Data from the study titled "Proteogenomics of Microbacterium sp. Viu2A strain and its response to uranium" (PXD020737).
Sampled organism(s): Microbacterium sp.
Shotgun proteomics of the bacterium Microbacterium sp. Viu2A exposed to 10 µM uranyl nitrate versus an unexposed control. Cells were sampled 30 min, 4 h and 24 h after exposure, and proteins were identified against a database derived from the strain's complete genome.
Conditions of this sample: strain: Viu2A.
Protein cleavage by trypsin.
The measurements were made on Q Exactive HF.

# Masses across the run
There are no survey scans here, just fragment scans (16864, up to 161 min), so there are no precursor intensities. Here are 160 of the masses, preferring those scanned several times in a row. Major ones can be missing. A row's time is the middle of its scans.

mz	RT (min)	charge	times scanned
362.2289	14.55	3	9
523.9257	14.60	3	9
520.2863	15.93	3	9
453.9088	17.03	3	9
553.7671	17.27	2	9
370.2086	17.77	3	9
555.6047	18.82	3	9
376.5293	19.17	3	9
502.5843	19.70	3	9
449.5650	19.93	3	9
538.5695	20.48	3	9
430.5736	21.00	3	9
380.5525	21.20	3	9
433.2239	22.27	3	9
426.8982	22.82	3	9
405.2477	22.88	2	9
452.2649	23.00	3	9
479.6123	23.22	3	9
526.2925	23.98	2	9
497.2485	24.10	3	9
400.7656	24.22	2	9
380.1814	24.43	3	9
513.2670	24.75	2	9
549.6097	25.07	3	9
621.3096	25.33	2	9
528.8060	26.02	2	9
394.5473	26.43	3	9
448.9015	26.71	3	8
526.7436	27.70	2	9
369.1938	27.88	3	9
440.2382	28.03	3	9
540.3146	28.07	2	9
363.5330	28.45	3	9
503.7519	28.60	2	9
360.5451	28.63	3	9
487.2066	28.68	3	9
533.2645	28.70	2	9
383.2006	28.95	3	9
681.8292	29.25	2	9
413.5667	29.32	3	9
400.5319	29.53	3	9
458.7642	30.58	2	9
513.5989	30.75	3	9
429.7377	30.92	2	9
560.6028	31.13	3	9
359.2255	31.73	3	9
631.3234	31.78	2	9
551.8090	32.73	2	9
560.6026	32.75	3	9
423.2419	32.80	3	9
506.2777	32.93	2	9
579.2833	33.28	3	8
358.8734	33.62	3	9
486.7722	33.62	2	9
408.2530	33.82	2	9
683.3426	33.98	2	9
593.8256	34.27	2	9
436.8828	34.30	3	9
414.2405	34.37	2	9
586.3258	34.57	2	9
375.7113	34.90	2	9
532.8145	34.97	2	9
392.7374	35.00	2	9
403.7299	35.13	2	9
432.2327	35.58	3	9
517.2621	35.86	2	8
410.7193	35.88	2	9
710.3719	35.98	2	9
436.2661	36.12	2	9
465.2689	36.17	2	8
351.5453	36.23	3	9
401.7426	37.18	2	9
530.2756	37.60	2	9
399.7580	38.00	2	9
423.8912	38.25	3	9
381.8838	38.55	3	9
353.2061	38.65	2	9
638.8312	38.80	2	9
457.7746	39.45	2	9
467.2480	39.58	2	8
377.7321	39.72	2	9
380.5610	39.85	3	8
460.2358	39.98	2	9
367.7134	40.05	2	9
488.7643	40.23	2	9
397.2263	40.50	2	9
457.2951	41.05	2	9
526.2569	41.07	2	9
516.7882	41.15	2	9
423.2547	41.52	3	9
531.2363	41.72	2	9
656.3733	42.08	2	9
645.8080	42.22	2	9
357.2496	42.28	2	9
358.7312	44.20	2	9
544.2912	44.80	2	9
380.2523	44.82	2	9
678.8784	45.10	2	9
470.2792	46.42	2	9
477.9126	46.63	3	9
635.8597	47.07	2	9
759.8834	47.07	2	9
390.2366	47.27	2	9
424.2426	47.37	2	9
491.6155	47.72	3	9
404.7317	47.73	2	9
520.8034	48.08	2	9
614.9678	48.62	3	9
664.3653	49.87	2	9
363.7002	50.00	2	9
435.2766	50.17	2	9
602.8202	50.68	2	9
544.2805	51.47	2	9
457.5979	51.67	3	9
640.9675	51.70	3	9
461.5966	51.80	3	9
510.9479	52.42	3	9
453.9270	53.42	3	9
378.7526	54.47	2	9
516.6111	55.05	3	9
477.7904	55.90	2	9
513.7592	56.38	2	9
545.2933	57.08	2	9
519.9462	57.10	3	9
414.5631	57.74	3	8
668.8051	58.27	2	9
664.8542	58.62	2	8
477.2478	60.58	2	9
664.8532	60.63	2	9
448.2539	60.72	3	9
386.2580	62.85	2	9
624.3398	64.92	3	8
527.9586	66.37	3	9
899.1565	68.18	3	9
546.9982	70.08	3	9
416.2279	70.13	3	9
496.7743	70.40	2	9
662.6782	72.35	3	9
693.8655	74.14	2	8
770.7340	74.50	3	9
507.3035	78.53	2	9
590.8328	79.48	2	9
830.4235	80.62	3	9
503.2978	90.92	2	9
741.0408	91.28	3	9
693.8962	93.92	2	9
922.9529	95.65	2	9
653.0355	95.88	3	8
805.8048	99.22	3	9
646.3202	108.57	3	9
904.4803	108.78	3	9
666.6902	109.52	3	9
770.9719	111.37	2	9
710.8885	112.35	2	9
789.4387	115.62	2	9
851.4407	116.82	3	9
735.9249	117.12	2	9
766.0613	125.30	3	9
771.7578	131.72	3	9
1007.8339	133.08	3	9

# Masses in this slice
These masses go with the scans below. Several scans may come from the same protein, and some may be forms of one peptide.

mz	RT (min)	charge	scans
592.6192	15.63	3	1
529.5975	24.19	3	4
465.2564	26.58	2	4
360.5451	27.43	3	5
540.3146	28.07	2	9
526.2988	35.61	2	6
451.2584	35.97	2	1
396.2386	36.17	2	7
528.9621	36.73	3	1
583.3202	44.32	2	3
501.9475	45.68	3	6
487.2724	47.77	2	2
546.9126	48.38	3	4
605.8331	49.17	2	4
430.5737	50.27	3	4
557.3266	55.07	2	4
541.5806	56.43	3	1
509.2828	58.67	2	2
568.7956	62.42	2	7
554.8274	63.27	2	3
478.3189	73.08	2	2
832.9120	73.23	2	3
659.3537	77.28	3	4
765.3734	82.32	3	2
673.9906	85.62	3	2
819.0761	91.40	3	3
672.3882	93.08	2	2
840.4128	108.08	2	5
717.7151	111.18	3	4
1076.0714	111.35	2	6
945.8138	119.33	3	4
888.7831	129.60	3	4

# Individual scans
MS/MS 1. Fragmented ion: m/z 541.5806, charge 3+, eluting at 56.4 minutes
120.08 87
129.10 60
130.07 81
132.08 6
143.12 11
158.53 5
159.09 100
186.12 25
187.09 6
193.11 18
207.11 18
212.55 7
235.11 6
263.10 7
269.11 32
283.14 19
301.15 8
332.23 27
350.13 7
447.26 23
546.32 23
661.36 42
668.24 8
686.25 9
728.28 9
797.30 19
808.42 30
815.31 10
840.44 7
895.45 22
Ranked matches:
* HMGTDWSFDVDGKK: confident, 99%
Protein: Molecular chaperone DnaK (dnaK, A0ACD4B5A9, Microbacterium maritypicum)
Assignments: immonium W (159.09); immonium F (120.08); y1-H2O (129.10); y6 (661.36); b2 (269.11); y7 (808.42); y3 (332.23); internal GK (186.12); y4 (447.26); y5 (546.32); y8 (895.45); b7-H2O (797.30); internal SF-CO (207.11); b7 (815.31); b6 (728.28); internal DGK (301.15); internal SFD (350.13); internal FD (263.10); internal SF (235.11)

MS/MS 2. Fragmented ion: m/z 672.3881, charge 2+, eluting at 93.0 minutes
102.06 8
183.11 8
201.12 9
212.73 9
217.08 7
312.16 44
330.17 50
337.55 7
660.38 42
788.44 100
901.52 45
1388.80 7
Ranked matches:
* LSELLGAPVAFAR: probable, 90%
Protein: Phosphoglycerate kinase (pgk, A0AAD3X5J6, Microbacterium maritypicum)
Assignments: y8 (788.44); b3 (330.17); y9 (901.52); b3-H2O (312.16); y6 (660.38); b2 (201.12); b2-H2O (183.11); immonium E (102.06); internal SE (217.08)

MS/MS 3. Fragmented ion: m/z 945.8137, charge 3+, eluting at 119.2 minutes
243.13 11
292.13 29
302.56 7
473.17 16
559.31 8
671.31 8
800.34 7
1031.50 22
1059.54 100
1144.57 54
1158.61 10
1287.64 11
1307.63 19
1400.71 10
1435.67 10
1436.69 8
Ranked matches:
* KSTLEVEDEIYQIEVPMEDVVEIK: probable, 90%
Protein: Transcription termination/antitermination protein NusG (nusG, A0AAJ5SHC6, Microbacterium maritypicum)
Assignments: y9 (1059.54); b10 (1144.57); internal YQ (292.13); b9 (1031.50); b11 (1307.63); internal PMED (473.17); y11 (1287.64); internal LE (243.13); y12 (1400.71); y10 (1158.61); b5 (559.31)

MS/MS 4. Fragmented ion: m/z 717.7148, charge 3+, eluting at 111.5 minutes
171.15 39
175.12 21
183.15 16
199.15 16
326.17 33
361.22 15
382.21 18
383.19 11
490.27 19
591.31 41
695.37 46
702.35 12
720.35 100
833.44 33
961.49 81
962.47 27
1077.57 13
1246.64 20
Ranked matches:
* VVDPLGNPIDGLGAIETESVR: confident, 99%
Protein: F0F1 ATP synthase subunit alpha (atpA, A0ACD4B1R8, Microbacterium maritypicum)
Assignments: y6 (720.35); y9 (961.49); b7 (695.37); y5 (591.31); a2 (171.15); internal DPL (326.17); y7 (833.44); y1 (175.12); y12 (1246.64); y4 (490.27); internal PLGN (382.21); b2 (199.15); y3 (361.22); b11 (1077.57); y6-H2O (702.35); internal DPLG (383.19)

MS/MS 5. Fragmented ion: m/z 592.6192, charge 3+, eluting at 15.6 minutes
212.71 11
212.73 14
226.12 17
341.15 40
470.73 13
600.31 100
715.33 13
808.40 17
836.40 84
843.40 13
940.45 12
Ranked matches:
* NTERTPHPQDPAEGAR: probable, 90%
Protein: Uncharacterized protein (F6W70_01750, A0A4Y4B9H1, Microbacterium maritypicum)
Assignments: y6 (600.31); b7 (836.40); internal PQD (341.15); internal PQ (226.12); a7 (808.40); y7 (715.33); y9++ (470.73); y8 (843.40); y9 (940.45)

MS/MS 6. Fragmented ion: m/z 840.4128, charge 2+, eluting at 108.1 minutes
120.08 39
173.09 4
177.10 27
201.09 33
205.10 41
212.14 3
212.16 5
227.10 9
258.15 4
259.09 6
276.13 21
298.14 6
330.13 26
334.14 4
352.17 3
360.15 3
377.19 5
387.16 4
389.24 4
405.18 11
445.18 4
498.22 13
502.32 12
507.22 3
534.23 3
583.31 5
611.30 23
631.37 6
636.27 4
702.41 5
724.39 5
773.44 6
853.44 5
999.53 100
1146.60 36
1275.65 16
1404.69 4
Ranked matches:
* GFAEEFPEAAELIEK: confident, 99%
Protein: Glycine betaine ABC transporter substrate-binding protein (F6W70_16165, A0AAD3WZC9, Microbacterium maritypicum)
Assignments: y9 (999.53); b2 (205.10); immonium F (120.08); y10 (1146.60); internal AE (201.09); a2 (177.10); internal AEE (330.13); internal PEAAEL (611.30); b3 (276.13); y11 (1275.65); internal PEAAE (498.22); y4 (502.32); b4 (405.18); internal PE (227.10); internal PEA (298.14); y7 (773.44); y5 (631.37); internal EE (259.09); y6 (702.41); internal AE-CO (173.09); b13 (1404.69); y3 (389.24); b4-H2O (387.16); y2-H2O (258.15); b5 (534.23)

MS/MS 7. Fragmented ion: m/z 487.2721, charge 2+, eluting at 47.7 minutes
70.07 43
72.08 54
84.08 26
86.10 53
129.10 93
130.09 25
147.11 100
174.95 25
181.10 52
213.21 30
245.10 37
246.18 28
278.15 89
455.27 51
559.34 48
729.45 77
Ranked matches:
* M[Oxidation]PAVAELVK: confident, 99%
Protein: Molecular chaperone DnaK (dnaK, A0ACD4B5A9, Microbacterium maritypicum)
Assignments: y1 (147.11); y1-H2O (129.10); y7 (729.45); immonium V (72.08); immonium L/I (86.10); b2-CH4SO (181.10); prec-CH4SO++ (455.27); y5 (559.34); immonium P (70.07); b2 (245.10); y2 (246.18); immonium K-NH3 (84.08); y1-NH3 (130.09)

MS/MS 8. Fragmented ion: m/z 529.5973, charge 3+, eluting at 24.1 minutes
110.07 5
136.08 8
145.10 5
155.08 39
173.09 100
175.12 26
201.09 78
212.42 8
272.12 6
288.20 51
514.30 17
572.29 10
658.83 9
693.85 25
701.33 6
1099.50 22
Ranked matches:
* AEATASGAEREPEIR: probable, 90%
Protein: Amidohydrolase (NMQ05_01775, A0ACD4B6Y9, Microbacterium maritypicum)
Assignments: a2 (173.09); b2 (201.09); y2 (288.20); y1 (175.12); y13++ (693.85); y4 (514.30); y10++ (572.29); b3 (272.12)

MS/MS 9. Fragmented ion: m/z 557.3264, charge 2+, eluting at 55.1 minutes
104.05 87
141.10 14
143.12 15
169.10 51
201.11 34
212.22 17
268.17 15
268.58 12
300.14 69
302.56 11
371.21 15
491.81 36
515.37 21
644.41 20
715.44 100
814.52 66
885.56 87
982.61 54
Ranked matches:
* MPAVAELVKR: confident, 99%
Protein: Molecular chaperone DnaK (dnaK, A0ACD4B5A9, Microbacterium maritypicum)
Assignments: y6 (715.44); immonium M (104.05); y8 (885.56); b3 (300.14); y7 (814.52); y9 (982.61); internal PA (169.10); y9++ (491.81); a2 (201.11); y4 (515.37); y5 (644.41); internal PAV (268.17); internal PA-CO (141.10)

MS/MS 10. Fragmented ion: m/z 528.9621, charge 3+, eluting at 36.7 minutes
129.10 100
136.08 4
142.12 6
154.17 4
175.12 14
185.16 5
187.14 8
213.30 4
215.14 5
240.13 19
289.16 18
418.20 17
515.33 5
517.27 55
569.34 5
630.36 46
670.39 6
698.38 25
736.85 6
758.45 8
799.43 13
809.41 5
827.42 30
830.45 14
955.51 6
Ranked matches:
* RPTLTEEKIVENR: confident, 99%
Protein: DNA-directed RNA polymerase subunit alpha (NMQ05_14460, A0ACD4B485, Microbacterium maritypicum)
Assignments: y4 (517.27); y5 (630.36); b7 (827.42); b6 (698.38); y2 (289.16); y3 (418.20); y1 (175.12); a7 (799.43); y6 (758.45); internal TL-CO (187.14); b8 (955.51); a6 (670.39); b5 (569.34); internal TL (215.14); b7-H2O (809.41)

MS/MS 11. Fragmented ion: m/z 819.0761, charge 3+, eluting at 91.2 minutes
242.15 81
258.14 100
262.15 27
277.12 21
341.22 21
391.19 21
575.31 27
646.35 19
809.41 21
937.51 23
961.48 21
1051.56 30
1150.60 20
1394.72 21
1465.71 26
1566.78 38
Ranked matches:
* SGIFEGNALTADEVNKYAALESR: confident, 99%
Protein: 50S ribosomal protein L10 (rplJ, A0ACD4B453, Microbacterium maritypicum)
Assignments: b3 (258.14); y14 (1566.78); y9 (1051.56); y5 (575.31); y2 (262.15); y13 (1465.71); y8 (937.51); internal FE (277.12); y3 (391.19); y18++ (961.48); y7 (809.41); y10 (1150.60); y6 (646.35)

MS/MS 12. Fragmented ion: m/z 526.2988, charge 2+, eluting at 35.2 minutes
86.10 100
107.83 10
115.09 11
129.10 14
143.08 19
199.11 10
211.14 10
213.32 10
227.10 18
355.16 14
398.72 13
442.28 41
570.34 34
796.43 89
Ranked matches:
* AALPEQPVAR: probable, 90%
Protein: Aspartyl/glutamyl-tRNA(Asn/Gln) amidotransferase subunit B (gatB, A0A4Y4B2E5, Microbacterium maritypicum)
Assignments: immonium L/I (86.10); y7 (796.43); y4 (442.28); y5 (570.34); b2 (143.08); internal PE (227.10); internal PEQ (355.16); y7++ (398.72); a2 (115.09); internal PE-CO (199.11); internal LP (211.14)

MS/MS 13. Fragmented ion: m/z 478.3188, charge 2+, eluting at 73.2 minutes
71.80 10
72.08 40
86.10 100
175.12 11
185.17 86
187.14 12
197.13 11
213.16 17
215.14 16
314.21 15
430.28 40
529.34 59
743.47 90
Ranked matches:
* VLTLVIAAR: confident, 99%
Protein: Glucose-6-phosphate dehydrogenase assembly protein OpcA (NMQ05_08020, A0ACD4BA87, Microbacterium maritypicum)
Assignments: immonium L/I (86.10); y7 (743.47); a2 (185.17); y5 (529.34); y4 (430.28); immonium V (72.08); b2 (213.16); internal LT (215.14); b3 (314.21); internal LT-CO (187.14); y1 (175.12); internal LT-H2O (197.13)

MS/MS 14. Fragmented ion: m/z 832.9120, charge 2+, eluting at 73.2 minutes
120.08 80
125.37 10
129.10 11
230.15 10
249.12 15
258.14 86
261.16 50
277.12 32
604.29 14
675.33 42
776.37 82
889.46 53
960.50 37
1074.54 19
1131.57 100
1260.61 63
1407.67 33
Against scan 11, the neutral mass is about 790.40 Da lighter. Shared peaks include scan 11's b3. Shifted by that mass: scan 11's y9 to 261.16 (y2 here), y13 to 675.33 (y6 here), y14 to 776.37 (y7 here).
Ranked matches:
* SGIFEGNALTADEVNK: confident, 99%
Protein: 50S ribosomal protein L10 (rplJ, A0ACD4B453, Microbacterium maritypicum)
Assignments: y11 (1131.57); b3 (258.14); y7 (776.37); immonium F (120.08); y12 (1260.61); y8 (889.46); y2 (261.16); y6 (675.33); y9 (960.50); y13 (1407.67); internal FE (277.12); y10 (1074.54); internal FE-CO (249.12); y5 (604.29); y1-H2O (129.10); a3 (230.15)

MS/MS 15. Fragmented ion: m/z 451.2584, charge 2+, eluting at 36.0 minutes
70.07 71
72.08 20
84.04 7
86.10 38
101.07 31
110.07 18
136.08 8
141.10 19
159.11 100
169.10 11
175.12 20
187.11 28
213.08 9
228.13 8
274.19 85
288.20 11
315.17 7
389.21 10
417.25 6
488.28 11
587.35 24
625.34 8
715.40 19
Ranked matches:
* SVQVVDVR: confident, 99%
Protein: Alpha-ketoacid dehydrogenase subunit beta (F6W70_14765, A0A4Y4B7J1, Microbacterium maritypicum)
Assignments: a2 (159.11); y2 (274.19); immonium Q (101.07); b2 (187.11); y5 (587.35); y1 (175.12); immonium V (72.08); y6 (715.40); y4 (488.28); b2-H2O (169.10); y3 (389.21); internal VQ (228.13); b3 (315.17); immonium Q-NH3 (84.04)

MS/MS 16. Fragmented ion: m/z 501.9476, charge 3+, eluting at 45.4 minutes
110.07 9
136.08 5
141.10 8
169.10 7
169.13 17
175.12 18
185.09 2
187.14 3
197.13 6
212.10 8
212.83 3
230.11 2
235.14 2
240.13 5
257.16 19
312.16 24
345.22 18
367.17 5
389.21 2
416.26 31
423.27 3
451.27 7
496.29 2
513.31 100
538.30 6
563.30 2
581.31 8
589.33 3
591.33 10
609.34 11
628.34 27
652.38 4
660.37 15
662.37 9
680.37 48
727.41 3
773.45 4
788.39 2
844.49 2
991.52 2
Ranked matches:
* VTIHSAAPVDPAAVR: confident, 99%
Protein: Cation transporter (NMQ05_03305, A0ACD4B7Z5, Microbacterium maritypicum)
Assignments: y5 (513.31); b7 (680.37); y4 (416.26); y6 (628.34); internal PVD (312.16); y5++ (257.16); y1 (175.12); y3 (345.22); internal PV-CO (169.13); b6 (609.34); b6-H2O (591.33); immonium H (110.07); b7-H2O (662.37); internal SAA-H2O (212.10); internal AP-CO (141.10); internal AP (169.10); b4 (451.27); internal PV (197.13); b5 (538.30); internal AAP (240.13); internal HSAA (367.17); a7 (652.38); y7 (727.41); a4 (423.27); y5-NH3 (496.29); internal SAA (230.11); b10 (991.52); b8++ (389.21)

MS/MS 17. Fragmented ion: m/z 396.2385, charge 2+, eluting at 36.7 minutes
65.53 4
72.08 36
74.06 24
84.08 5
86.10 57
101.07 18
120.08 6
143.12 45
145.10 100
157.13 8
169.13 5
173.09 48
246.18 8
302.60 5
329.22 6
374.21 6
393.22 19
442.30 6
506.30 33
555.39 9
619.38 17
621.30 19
Ranked matches:
* TAIIM[Oxidation]VK: confident, 99%
Protein: 6-phosphogluconate dehydrogenase, decarboxylating (gnd, A0A4Y4B400, Microbacterium maritypicum)
Assignments: a2 (145.10); immonium L/I (86.10); b2 (173.09); immonium V (72.08); y4 (506.30); a1 (74.06); y3 (393.22); y5 (619.38); y5-CH4SO (555.39); y2 (246.18); y4-CH4SO (442.30); y3-CH4SO (329.22); internal IIM[Oxidation] (374.21); immonium K-NH3 (84.08)

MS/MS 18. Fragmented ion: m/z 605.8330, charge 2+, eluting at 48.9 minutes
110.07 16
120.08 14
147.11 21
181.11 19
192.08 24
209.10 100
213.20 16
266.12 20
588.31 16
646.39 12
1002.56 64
Ranked matches:
* AHGLGEPVGFVK: probable, 90%
Protein: Dihydrolipoyl dehydrogenase (lpdA, A0ACD4B9U1, Microbacterium maritypicum)
Assignments: b2 (209.10); y10 (1002.56); y1 (147.11); b3 (266.12); a2 (181.11); immonium H (110.07); immonium F (120.08); y6 (646.39)

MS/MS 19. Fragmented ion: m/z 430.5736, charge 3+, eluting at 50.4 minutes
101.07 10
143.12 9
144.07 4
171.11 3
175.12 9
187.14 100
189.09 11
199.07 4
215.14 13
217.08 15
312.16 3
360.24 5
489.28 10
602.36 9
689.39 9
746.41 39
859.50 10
Ranked matches:
* TLDTLGSLEGKR: confident, 99%
Protein: Phosphoglycerate kinase (pgk, A0AAD3X5J6, Microbacterium maritypicum)
Assignments: a2 (187.14); y7 (746.41); internal DT (217.08); b2 (215.14); internal DT-CO (189.09); y4 (489.28); y8 (859.50); y6 (689.39); internal LG-CO (143.12); y5 (602.36); y1 (175.12); y3 (360.24); internal DT-H2O (199.07); b3-H2O (312.16); internal LG (171.11)

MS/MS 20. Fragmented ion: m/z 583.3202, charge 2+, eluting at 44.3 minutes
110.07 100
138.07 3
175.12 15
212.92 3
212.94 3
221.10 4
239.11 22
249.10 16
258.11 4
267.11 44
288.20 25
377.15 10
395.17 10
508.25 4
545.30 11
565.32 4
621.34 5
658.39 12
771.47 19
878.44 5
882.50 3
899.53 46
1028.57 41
Ranked matches:
* HEQLIQEIR: confident, 99%
Protein: Class II fructose-bisphosphatase (glpX, A0ACD4B3B9, Microbacterium maritypicum)
Assignments: immonium H (110.07); y7 (899.53); b2 (267.11); y8 (1028.57); y2 (288.20); a2 (239.11); y6 (771.47); b2-H2O (249.10); y1 (175.12); y5 (658.39); y4 (545.30); b3-H2O (377.15); b3 (395.17); b5 (621.34); b7 (878.44); b4 (508.25); internal EQ (258.11); y7-NH3 (882.50)

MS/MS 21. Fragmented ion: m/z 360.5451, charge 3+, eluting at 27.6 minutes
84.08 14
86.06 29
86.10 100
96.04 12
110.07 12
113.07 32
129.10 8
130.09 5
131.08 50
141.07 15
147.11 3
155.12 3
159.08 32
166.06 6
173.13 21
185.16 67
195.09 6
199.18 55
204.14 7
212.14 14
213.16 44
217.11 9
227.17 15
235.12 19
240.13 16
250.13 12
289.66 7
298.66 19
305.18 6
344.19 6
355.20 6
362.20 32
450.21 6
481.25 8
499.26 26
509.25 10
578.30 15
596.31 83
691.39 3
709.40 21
Ranked matches:
* GTVILPHGTGK: confident, 99%
Protein: 50S ribosomal protein L1 (rplA, A0ACD4B4H9, Microbacterium maritypicum)
Assignments: immonium L/I (86.10); y6 (596.31); internal VI-CO (185.16); internal IL-CO (199.18); a2 (131.08); internal VI (213.16); y4 (362.20); b2 (159.08); y5 (499.26); y7 (709.40); y6++ (298.66); internal PH (235.12); b3-H2O (240.13); internal IL (227.17); b2-H2O (141.07); y6-H2O (578.30); immonium K-NH3 (84.08); immonium H (110.07); y5++ (250.13); y5-H2O (481.25); y1-H2O (129.10); y2 (204.14); y6-H2O++ (289.66); y4-H2O (344.19); y3 (305.18); internal HG (195.09); y7++ (355.20); internal PHGTG (450.21); y1-NH3 (130.09); y1 (147.11); y7-H2O (691.39)

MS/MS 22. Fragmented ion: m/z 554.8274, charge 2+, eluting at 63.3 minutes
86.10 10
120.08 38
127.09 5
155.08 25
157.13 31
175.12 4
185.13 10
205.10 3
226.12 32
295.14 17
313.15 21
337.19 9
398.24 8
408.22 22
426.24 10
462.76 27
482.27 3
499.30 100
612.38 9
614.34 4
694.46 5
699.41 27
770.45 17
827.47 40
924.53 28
Ranked matches:
* AIPGASIPLGGR: confident, 99%
Protein: ABC transporter ATP-binding protein (NMQ05_11845, A0ACD4B2I8, Microbacterium maritypicum)
Assignments: y5 (499.30); y9 (827.47); internal PGA (226.12); a2 (157.13); y10 (924.53); y7 (699.41); y10++ (462.76); internal PG (155.08); internal PGAS (313.15); y8 (770.45); b2 (185.13); internal PGASI (426.24); immonium L/I (86.10); y6 (612.38); internal PG-CO (127.09); y1 (175.12); y5-NH3 (482.27)

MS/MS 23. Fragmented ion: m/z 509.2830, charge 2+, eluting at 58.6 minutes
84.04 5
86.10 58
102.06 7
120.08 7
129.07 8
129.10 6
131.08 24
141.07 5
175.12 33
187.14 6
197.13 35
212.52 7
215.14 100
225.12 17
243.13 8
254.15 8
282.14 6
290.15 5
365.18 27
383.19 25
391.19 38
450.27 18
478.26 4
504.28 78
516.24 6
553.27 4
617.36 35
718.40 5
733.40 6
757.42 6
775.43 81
Ranked matches:
* EIGTILTDR: confident, 99%
Protein: 4-aminobutyrate aminotransferase (gabT, A0A4Y4B4Y3, Microbacterium maritypicum)
Assignments: a2 (215.14); y7 (775.43); y4 (504.28); immonium L/I (86.10); y3 (391.19); y5 (617.36); y1 (175.12); b4-H2O (383.19); b2-H2O (225.12); b2 (243.13); a1 (102.06); b3-H2O (282.14); y7-H2O (757.42); y2 (290.15); immonium E-H2O (84.04); y6 (718.40)

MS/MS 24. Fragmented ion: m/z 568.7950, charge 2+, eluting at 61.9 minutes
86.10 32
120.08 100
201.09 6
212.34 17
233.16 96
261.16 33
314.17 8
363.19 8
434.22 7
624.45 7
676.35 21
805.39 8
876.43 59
Ranked matches:
* FLAELEASEK: confident, 99%
Protein: F0F1 ATP synthase subunit B (NMQ05_10740, A0ACD4B1V9, Microbacterium maritypicum)
Assignments: immonium F (120.08); a2 (233.16); y8 (876.43); b2 (261.16); immonium L/I (86.10); y6 (676.35); y7 (805.39); internal LAE (314.17); y3 (363.19); y4 (434.22); internal AE (201.09)

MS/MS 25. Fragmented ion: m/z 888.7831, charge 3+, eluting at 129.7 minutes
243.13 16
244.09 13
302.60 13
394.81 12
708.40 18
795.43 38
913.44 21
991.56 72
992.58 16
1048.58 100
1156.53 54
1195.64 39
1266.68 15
Ranked matches:
* FPDAQSPAVNEIEAFGPVSSIIGYR: probable, 90%
Protein: Phenylacetic acid degradation bifunctional protein PaaZ (paaZ, A0AAD3X1Q4, Microbacterium maritypicum)
Assignments: y10 (1048.58); y9 (991.56); b11 (1156.53); y11 (1195.64); y7 (795.43); b9 (913.44); y6 (708.40); internal EI (243.13); y12 (1266.68); internal NE (244.09)

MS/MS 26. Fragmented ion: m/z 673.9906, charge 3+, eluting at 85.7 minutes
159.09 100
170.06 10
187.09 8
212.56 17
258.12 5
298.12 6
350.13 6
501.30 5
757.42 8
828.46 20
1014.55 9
Ranked matches:
* AAWQESFDAWAAANPEKK: possible, 60%
Protein: Transketolase (F6W70_09390, A0AAD4A0F8, Microbacterium maritypicum), if the peptide is right
Assignments: immonium W (159.09); y8 (828.46); y9 (1014.55); y7 (757.42); internal SFD (350.13); y4 (501.30); internal AW (258.12)

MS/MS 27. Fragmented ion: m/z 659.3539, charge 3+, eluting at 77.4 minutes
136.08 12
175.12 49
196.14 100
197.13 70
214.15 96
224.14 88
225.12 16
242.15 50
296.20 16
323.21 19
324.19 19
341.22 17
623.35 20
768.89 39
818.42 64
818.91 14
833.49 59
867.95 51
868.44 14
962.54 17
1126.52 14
Ranked matches:
* QLVVSSERDEPITAYLR: probable, 90%
Protein: DNA-directed RNA polymerase subunit alpha (NMQ05_14460, A0ACD4B485, Microbacterium maritypicum)
Assignments: a2 (214.15); b2-H2O (224.14); y14++ (818.42); y7 (833.49); y15++ (867.95); b2 (242.15); y1 (175.12); y13++ (768.89); y5 (623.35); b3-H2O (323.21); b3-NH3 (324.19); b3 (341.22); b2-NH3 (225.12); immonium Y (136.08)

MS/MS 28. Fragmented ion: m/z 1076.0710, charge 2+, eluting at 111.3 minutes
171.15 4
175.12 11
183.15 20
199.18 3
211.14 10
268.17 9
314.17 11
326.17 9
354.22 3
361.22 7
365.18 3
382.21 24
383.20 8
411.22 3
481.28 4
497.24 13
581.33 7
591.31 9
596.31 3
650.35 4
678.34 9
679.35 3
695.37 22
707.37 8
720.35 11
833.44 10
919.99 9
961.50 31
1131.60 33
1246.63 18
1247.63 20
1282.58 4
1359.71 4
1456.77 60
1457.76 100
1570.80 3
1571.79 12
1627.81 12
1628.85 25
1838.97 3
The same neutral mass as scan 4, in a different charge state and at about the same time. Recurring here: scan 4's b7, y1, y3, y5, y6, y7, y9 and y12.
Ranked matches:
* VVDPLGNPIDGLGAIETESVR: confident, 99%
Protein: F0F1 ATP synthase subunit alpha (atpA, A0ACD4B1R8, Microbacterium maritypicum)
Assignments: y14 M+1 (1457.76); y14 (1456.77); y11 (1131.60); y9 (961.50); internal PLGN (382.21); b7 (695.37); y12 M+1 (1247.63); internal PL-CO (183.15); y12 (1246.63); y16 (1627.81); y6 (720.35); y1 (175.12); b3 (314.17); internal PL (211.14); y7 (833.44); b7-NH3 (678.34); y5 (591.31); internal DPL (326.17); internal PLG (268.17); b6 (581.33); y3 (361.22); y13 (1359.71); a2 (171.15); y15 (1570.80); b4 (411.22)

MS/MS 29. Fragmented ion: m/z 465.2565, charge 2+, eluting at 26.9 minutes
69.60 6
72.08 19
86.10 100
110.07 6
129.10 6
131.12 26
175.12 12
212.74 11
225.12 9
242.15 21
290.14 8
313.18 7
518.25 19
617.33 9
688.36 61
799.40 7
Ranked matches:
* IQAVVEDR: confident, 99%
Protein: ABC transporter ATP-binding protein (NMQ05_11845, A0ACD4B2I8, Microbacterium maritypicum)
Assignments: immonium L/I (86.10); y6 (688.36); b2 (242.15); immonium V (72.08); y4 (518.25); y1 (175.12); b2-NH3 (225.12); y5 (617.33); y2 (290.14); y7-NH3 (799.40); b3 (313.18)

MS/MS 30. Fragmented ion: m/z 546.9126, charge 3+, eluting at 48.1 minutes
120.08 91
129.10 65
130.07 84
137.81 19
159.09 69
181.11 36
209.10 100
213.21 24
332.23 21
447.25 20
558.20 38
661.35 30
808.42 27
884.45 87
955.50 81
Relative to scan 1, the neutral mass is about 16.00 Da heavier. Shared peaks include that scan's y3, y4, y6 and y7.
Ranked matches:
* HM[Oxidation]GTDWSFDVDGKK: probable, 90%
Protein: Molecular chaperone DnaK (dnaK, A0ACD4B5A9, Microbacterium maritypicum)
Assignments: immonium F (120.08); immonium W (159.09); y1-H2O (129.10); b5 (558.20); y6 (661.35); y7 (808.42); y3 (332.23); y4 (447.25)

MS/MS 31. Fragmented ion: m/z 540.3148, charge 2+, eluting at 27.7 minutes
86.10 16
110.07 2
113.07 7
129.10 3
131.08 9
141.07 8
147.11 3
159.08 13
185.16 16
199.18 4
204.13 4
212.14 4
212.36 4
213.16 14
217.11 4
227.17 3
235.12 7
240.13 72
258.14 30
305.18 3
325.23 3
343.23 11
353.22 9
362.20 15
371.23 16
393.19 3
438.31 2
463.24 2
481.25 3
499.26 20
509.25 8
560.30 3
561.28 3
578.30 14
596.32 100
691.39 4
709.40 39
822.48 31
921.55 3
Same neutral mass as scan 21, at another charge and at about the same time. Shared peaks include that scan's b2, y1, y2, y3, y4, y5, y6 and y7.
Ranked matches:
* GTVILPHGTGK: confident, 99%
Protein: 50S ribosomal protein L1 (rplA, A0ACD4B4H9, Microbacterium maritypicum)
Assignments: y6 (596.32); b3-H2O (240.13); y7 (709.40); y8 (822.48); b3 (258.14); y5 (499.26); b4 (371.23); immonium L/I (86.10); internal VI-CO (185.16); y4 (362.20); internal VI (213.16); y6-H2O (578.30); b2 (159.08); a4 (343.23); a2 (131.08); b4-H2O (353.22); b2-H2O (141.07); internal PH (235.12); internal IL-CO (199.18); y2 (204.13); y7-H2O (691.39); y9 (921.55); internal IL (227.17); y1 (147.11); y3 (305.18); y5-H2O (481.25); y1-H2O (129.10); immonium H (110.07)

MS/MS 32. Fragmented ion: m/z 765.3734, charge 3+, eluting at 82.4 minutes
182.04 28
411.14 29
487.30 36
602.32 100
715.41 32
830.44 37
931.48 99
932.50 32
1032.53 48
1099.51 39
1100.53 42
Ranked matches:
* RVEHGYLDEYTTDLDAAVAR: probable, 90%
Protein: Urocanate hydratase (hutU, A0AAJ6ANV2, Microbacterium maritypicum)
Assignments: y6 (602.32); y9 (931.48); y10 (1032.53); b9 (1099.51); y8 (830.44); y5 (487.30); y7 (715.41)

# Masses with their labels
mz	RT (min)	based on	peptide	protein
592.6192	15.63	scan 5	NTERTPHPQDPAEGAR	Uncharacterized protein (A0A4Y4B9H1)
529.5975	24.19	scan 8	AEATASGAEREPEIR	Amidohydrolase (A0ACD4B6Y9)
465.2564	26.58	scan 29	IQAVVEDR	ABC transporter ATP-binding protein (A0ACD4B2I8)
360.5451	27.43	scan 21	GTVILPHGTGK	rplA
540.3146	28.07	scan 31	GTVILPHGTGK	rplA
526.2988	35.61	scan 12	AALPEQPVAR	gatB
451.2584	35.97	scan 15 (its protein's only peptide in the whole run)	SVQVVDVR	Alpha-ketoacid dehydrogenase subunit beta (A0A4Y4B7J1) (rests on one peptide)
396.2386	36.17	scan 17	TAIIM[Oxidation]VK	gnd
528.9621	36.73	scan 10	RPTLTEEKIVENR	DNA-directed RNA polymerase subunit alpha (A0ACD4B485)
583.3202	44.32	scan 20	HEQLIQEIR	glpX
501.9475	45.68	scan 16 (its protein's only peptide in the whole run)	VTIHSAAPVDPAAVR	Cation transporter (A0ACD4B7Z5) (rests on one peptide)
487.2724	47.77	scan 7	M[Oxidation]PAVAELVK	dnaK
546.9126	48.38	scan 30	HM[Oxidation]GTDWSFDVDGKK	dnaK
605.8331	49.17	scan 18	AHGLGEPVGFVK	lpdA
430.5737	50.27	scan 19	TLDTLGSLEGKR	pgk
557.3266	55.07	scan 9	MPAVAELVKR	dnaK
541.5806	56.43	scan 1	HMGTDWSFDVDGKK	dnaK
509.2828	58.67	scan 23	EIGTILTDR	gabT
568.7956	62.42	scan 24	FLAELEASEK	F0F1 ATP synthase subunit B (A0ACD4B1V9)
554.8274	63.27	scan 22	AIPGASIPLGGR	ABC transporter ATP-binding protein (A0ACD4B2I8)
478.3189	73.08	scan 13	VLTLVIAAR	Glucose-6-phosphate dehydrogenase assembly protein OpcA (A0ACD4BA87)
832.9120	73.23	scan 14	SGIFEGNALTADEVNK	rplJ
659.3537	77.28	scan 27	QLVVSSERDEPITAYLR	DNA-directed RNA polymerase subunit alpha (A0ACD4B485)
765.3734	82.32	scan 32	RVEHGYLDEYTTDLDAAVAR	hutU
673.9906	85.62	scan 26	AAWQESFDAWAAANPEKK (uncertain)	Transketolase (A0AAD4A0F8), if the peptide is right
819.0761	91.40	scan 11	SGIFEGNALTADEVNKYAALESR	rplJ
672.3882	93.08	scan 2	LSELLGAPVAFAR	pgk
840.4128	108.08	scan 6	GFAEEFPEAAELIEK	Glycine betaine ABC transporter substrate-binding protein (A0AAD3WZC9)
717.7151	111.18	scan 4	VVDPLGNPIDGLGAIETESVR	atpA
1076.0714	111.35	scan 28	VVDPLGNPIDGLGAIETESVR	atpA
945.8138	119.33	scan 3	KSTLEVEDEIYQIEVPMEDVVEIK	nusG
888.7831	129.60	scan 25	FPDAQSPAVNEIEAFGPVSSIIGYR	paaZ

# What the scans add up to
- Scans 1, 7, 9 and 30: 3 peptides of Molecular chaperone DnaK (dnaK, A0ACD4B5A9, Microbacterium maritypicum). These scans cover residues 72-85 and 322-331 of its 621 residues.
- Scans 2 and 19: 2 peptides of Phosphoglycerate kinase (pgk, A0AAD3X5J6, Microbacterium maritypicum). These scans cover residues 5-16 and 81-93 of its 404 residues.
- Scans 10 and 27: 2 peptides of DNA-directed RNA polymerase subunit alpha (NMQ05_14460, A0ACD4B485, Microbacterium maritypicum). These scans cover residues 6-18 and 82-98 of its 329 residues.
- Scans 11 and 14: 2 peptides of 50S ribosomal protein L10 (rplJ, A0ACD4B453, Microbacterium maritypicum). These scans cover residues 105-127 of its 162 residues.
- Scans 22 and 29: 2 peptides of ABC transporter ATP-binding protein (NMQ05_11845, A0ACD4B2I8, Microbacterium maritypicum). These scans cover residues 274-281 and 546-557 of its 557 residues.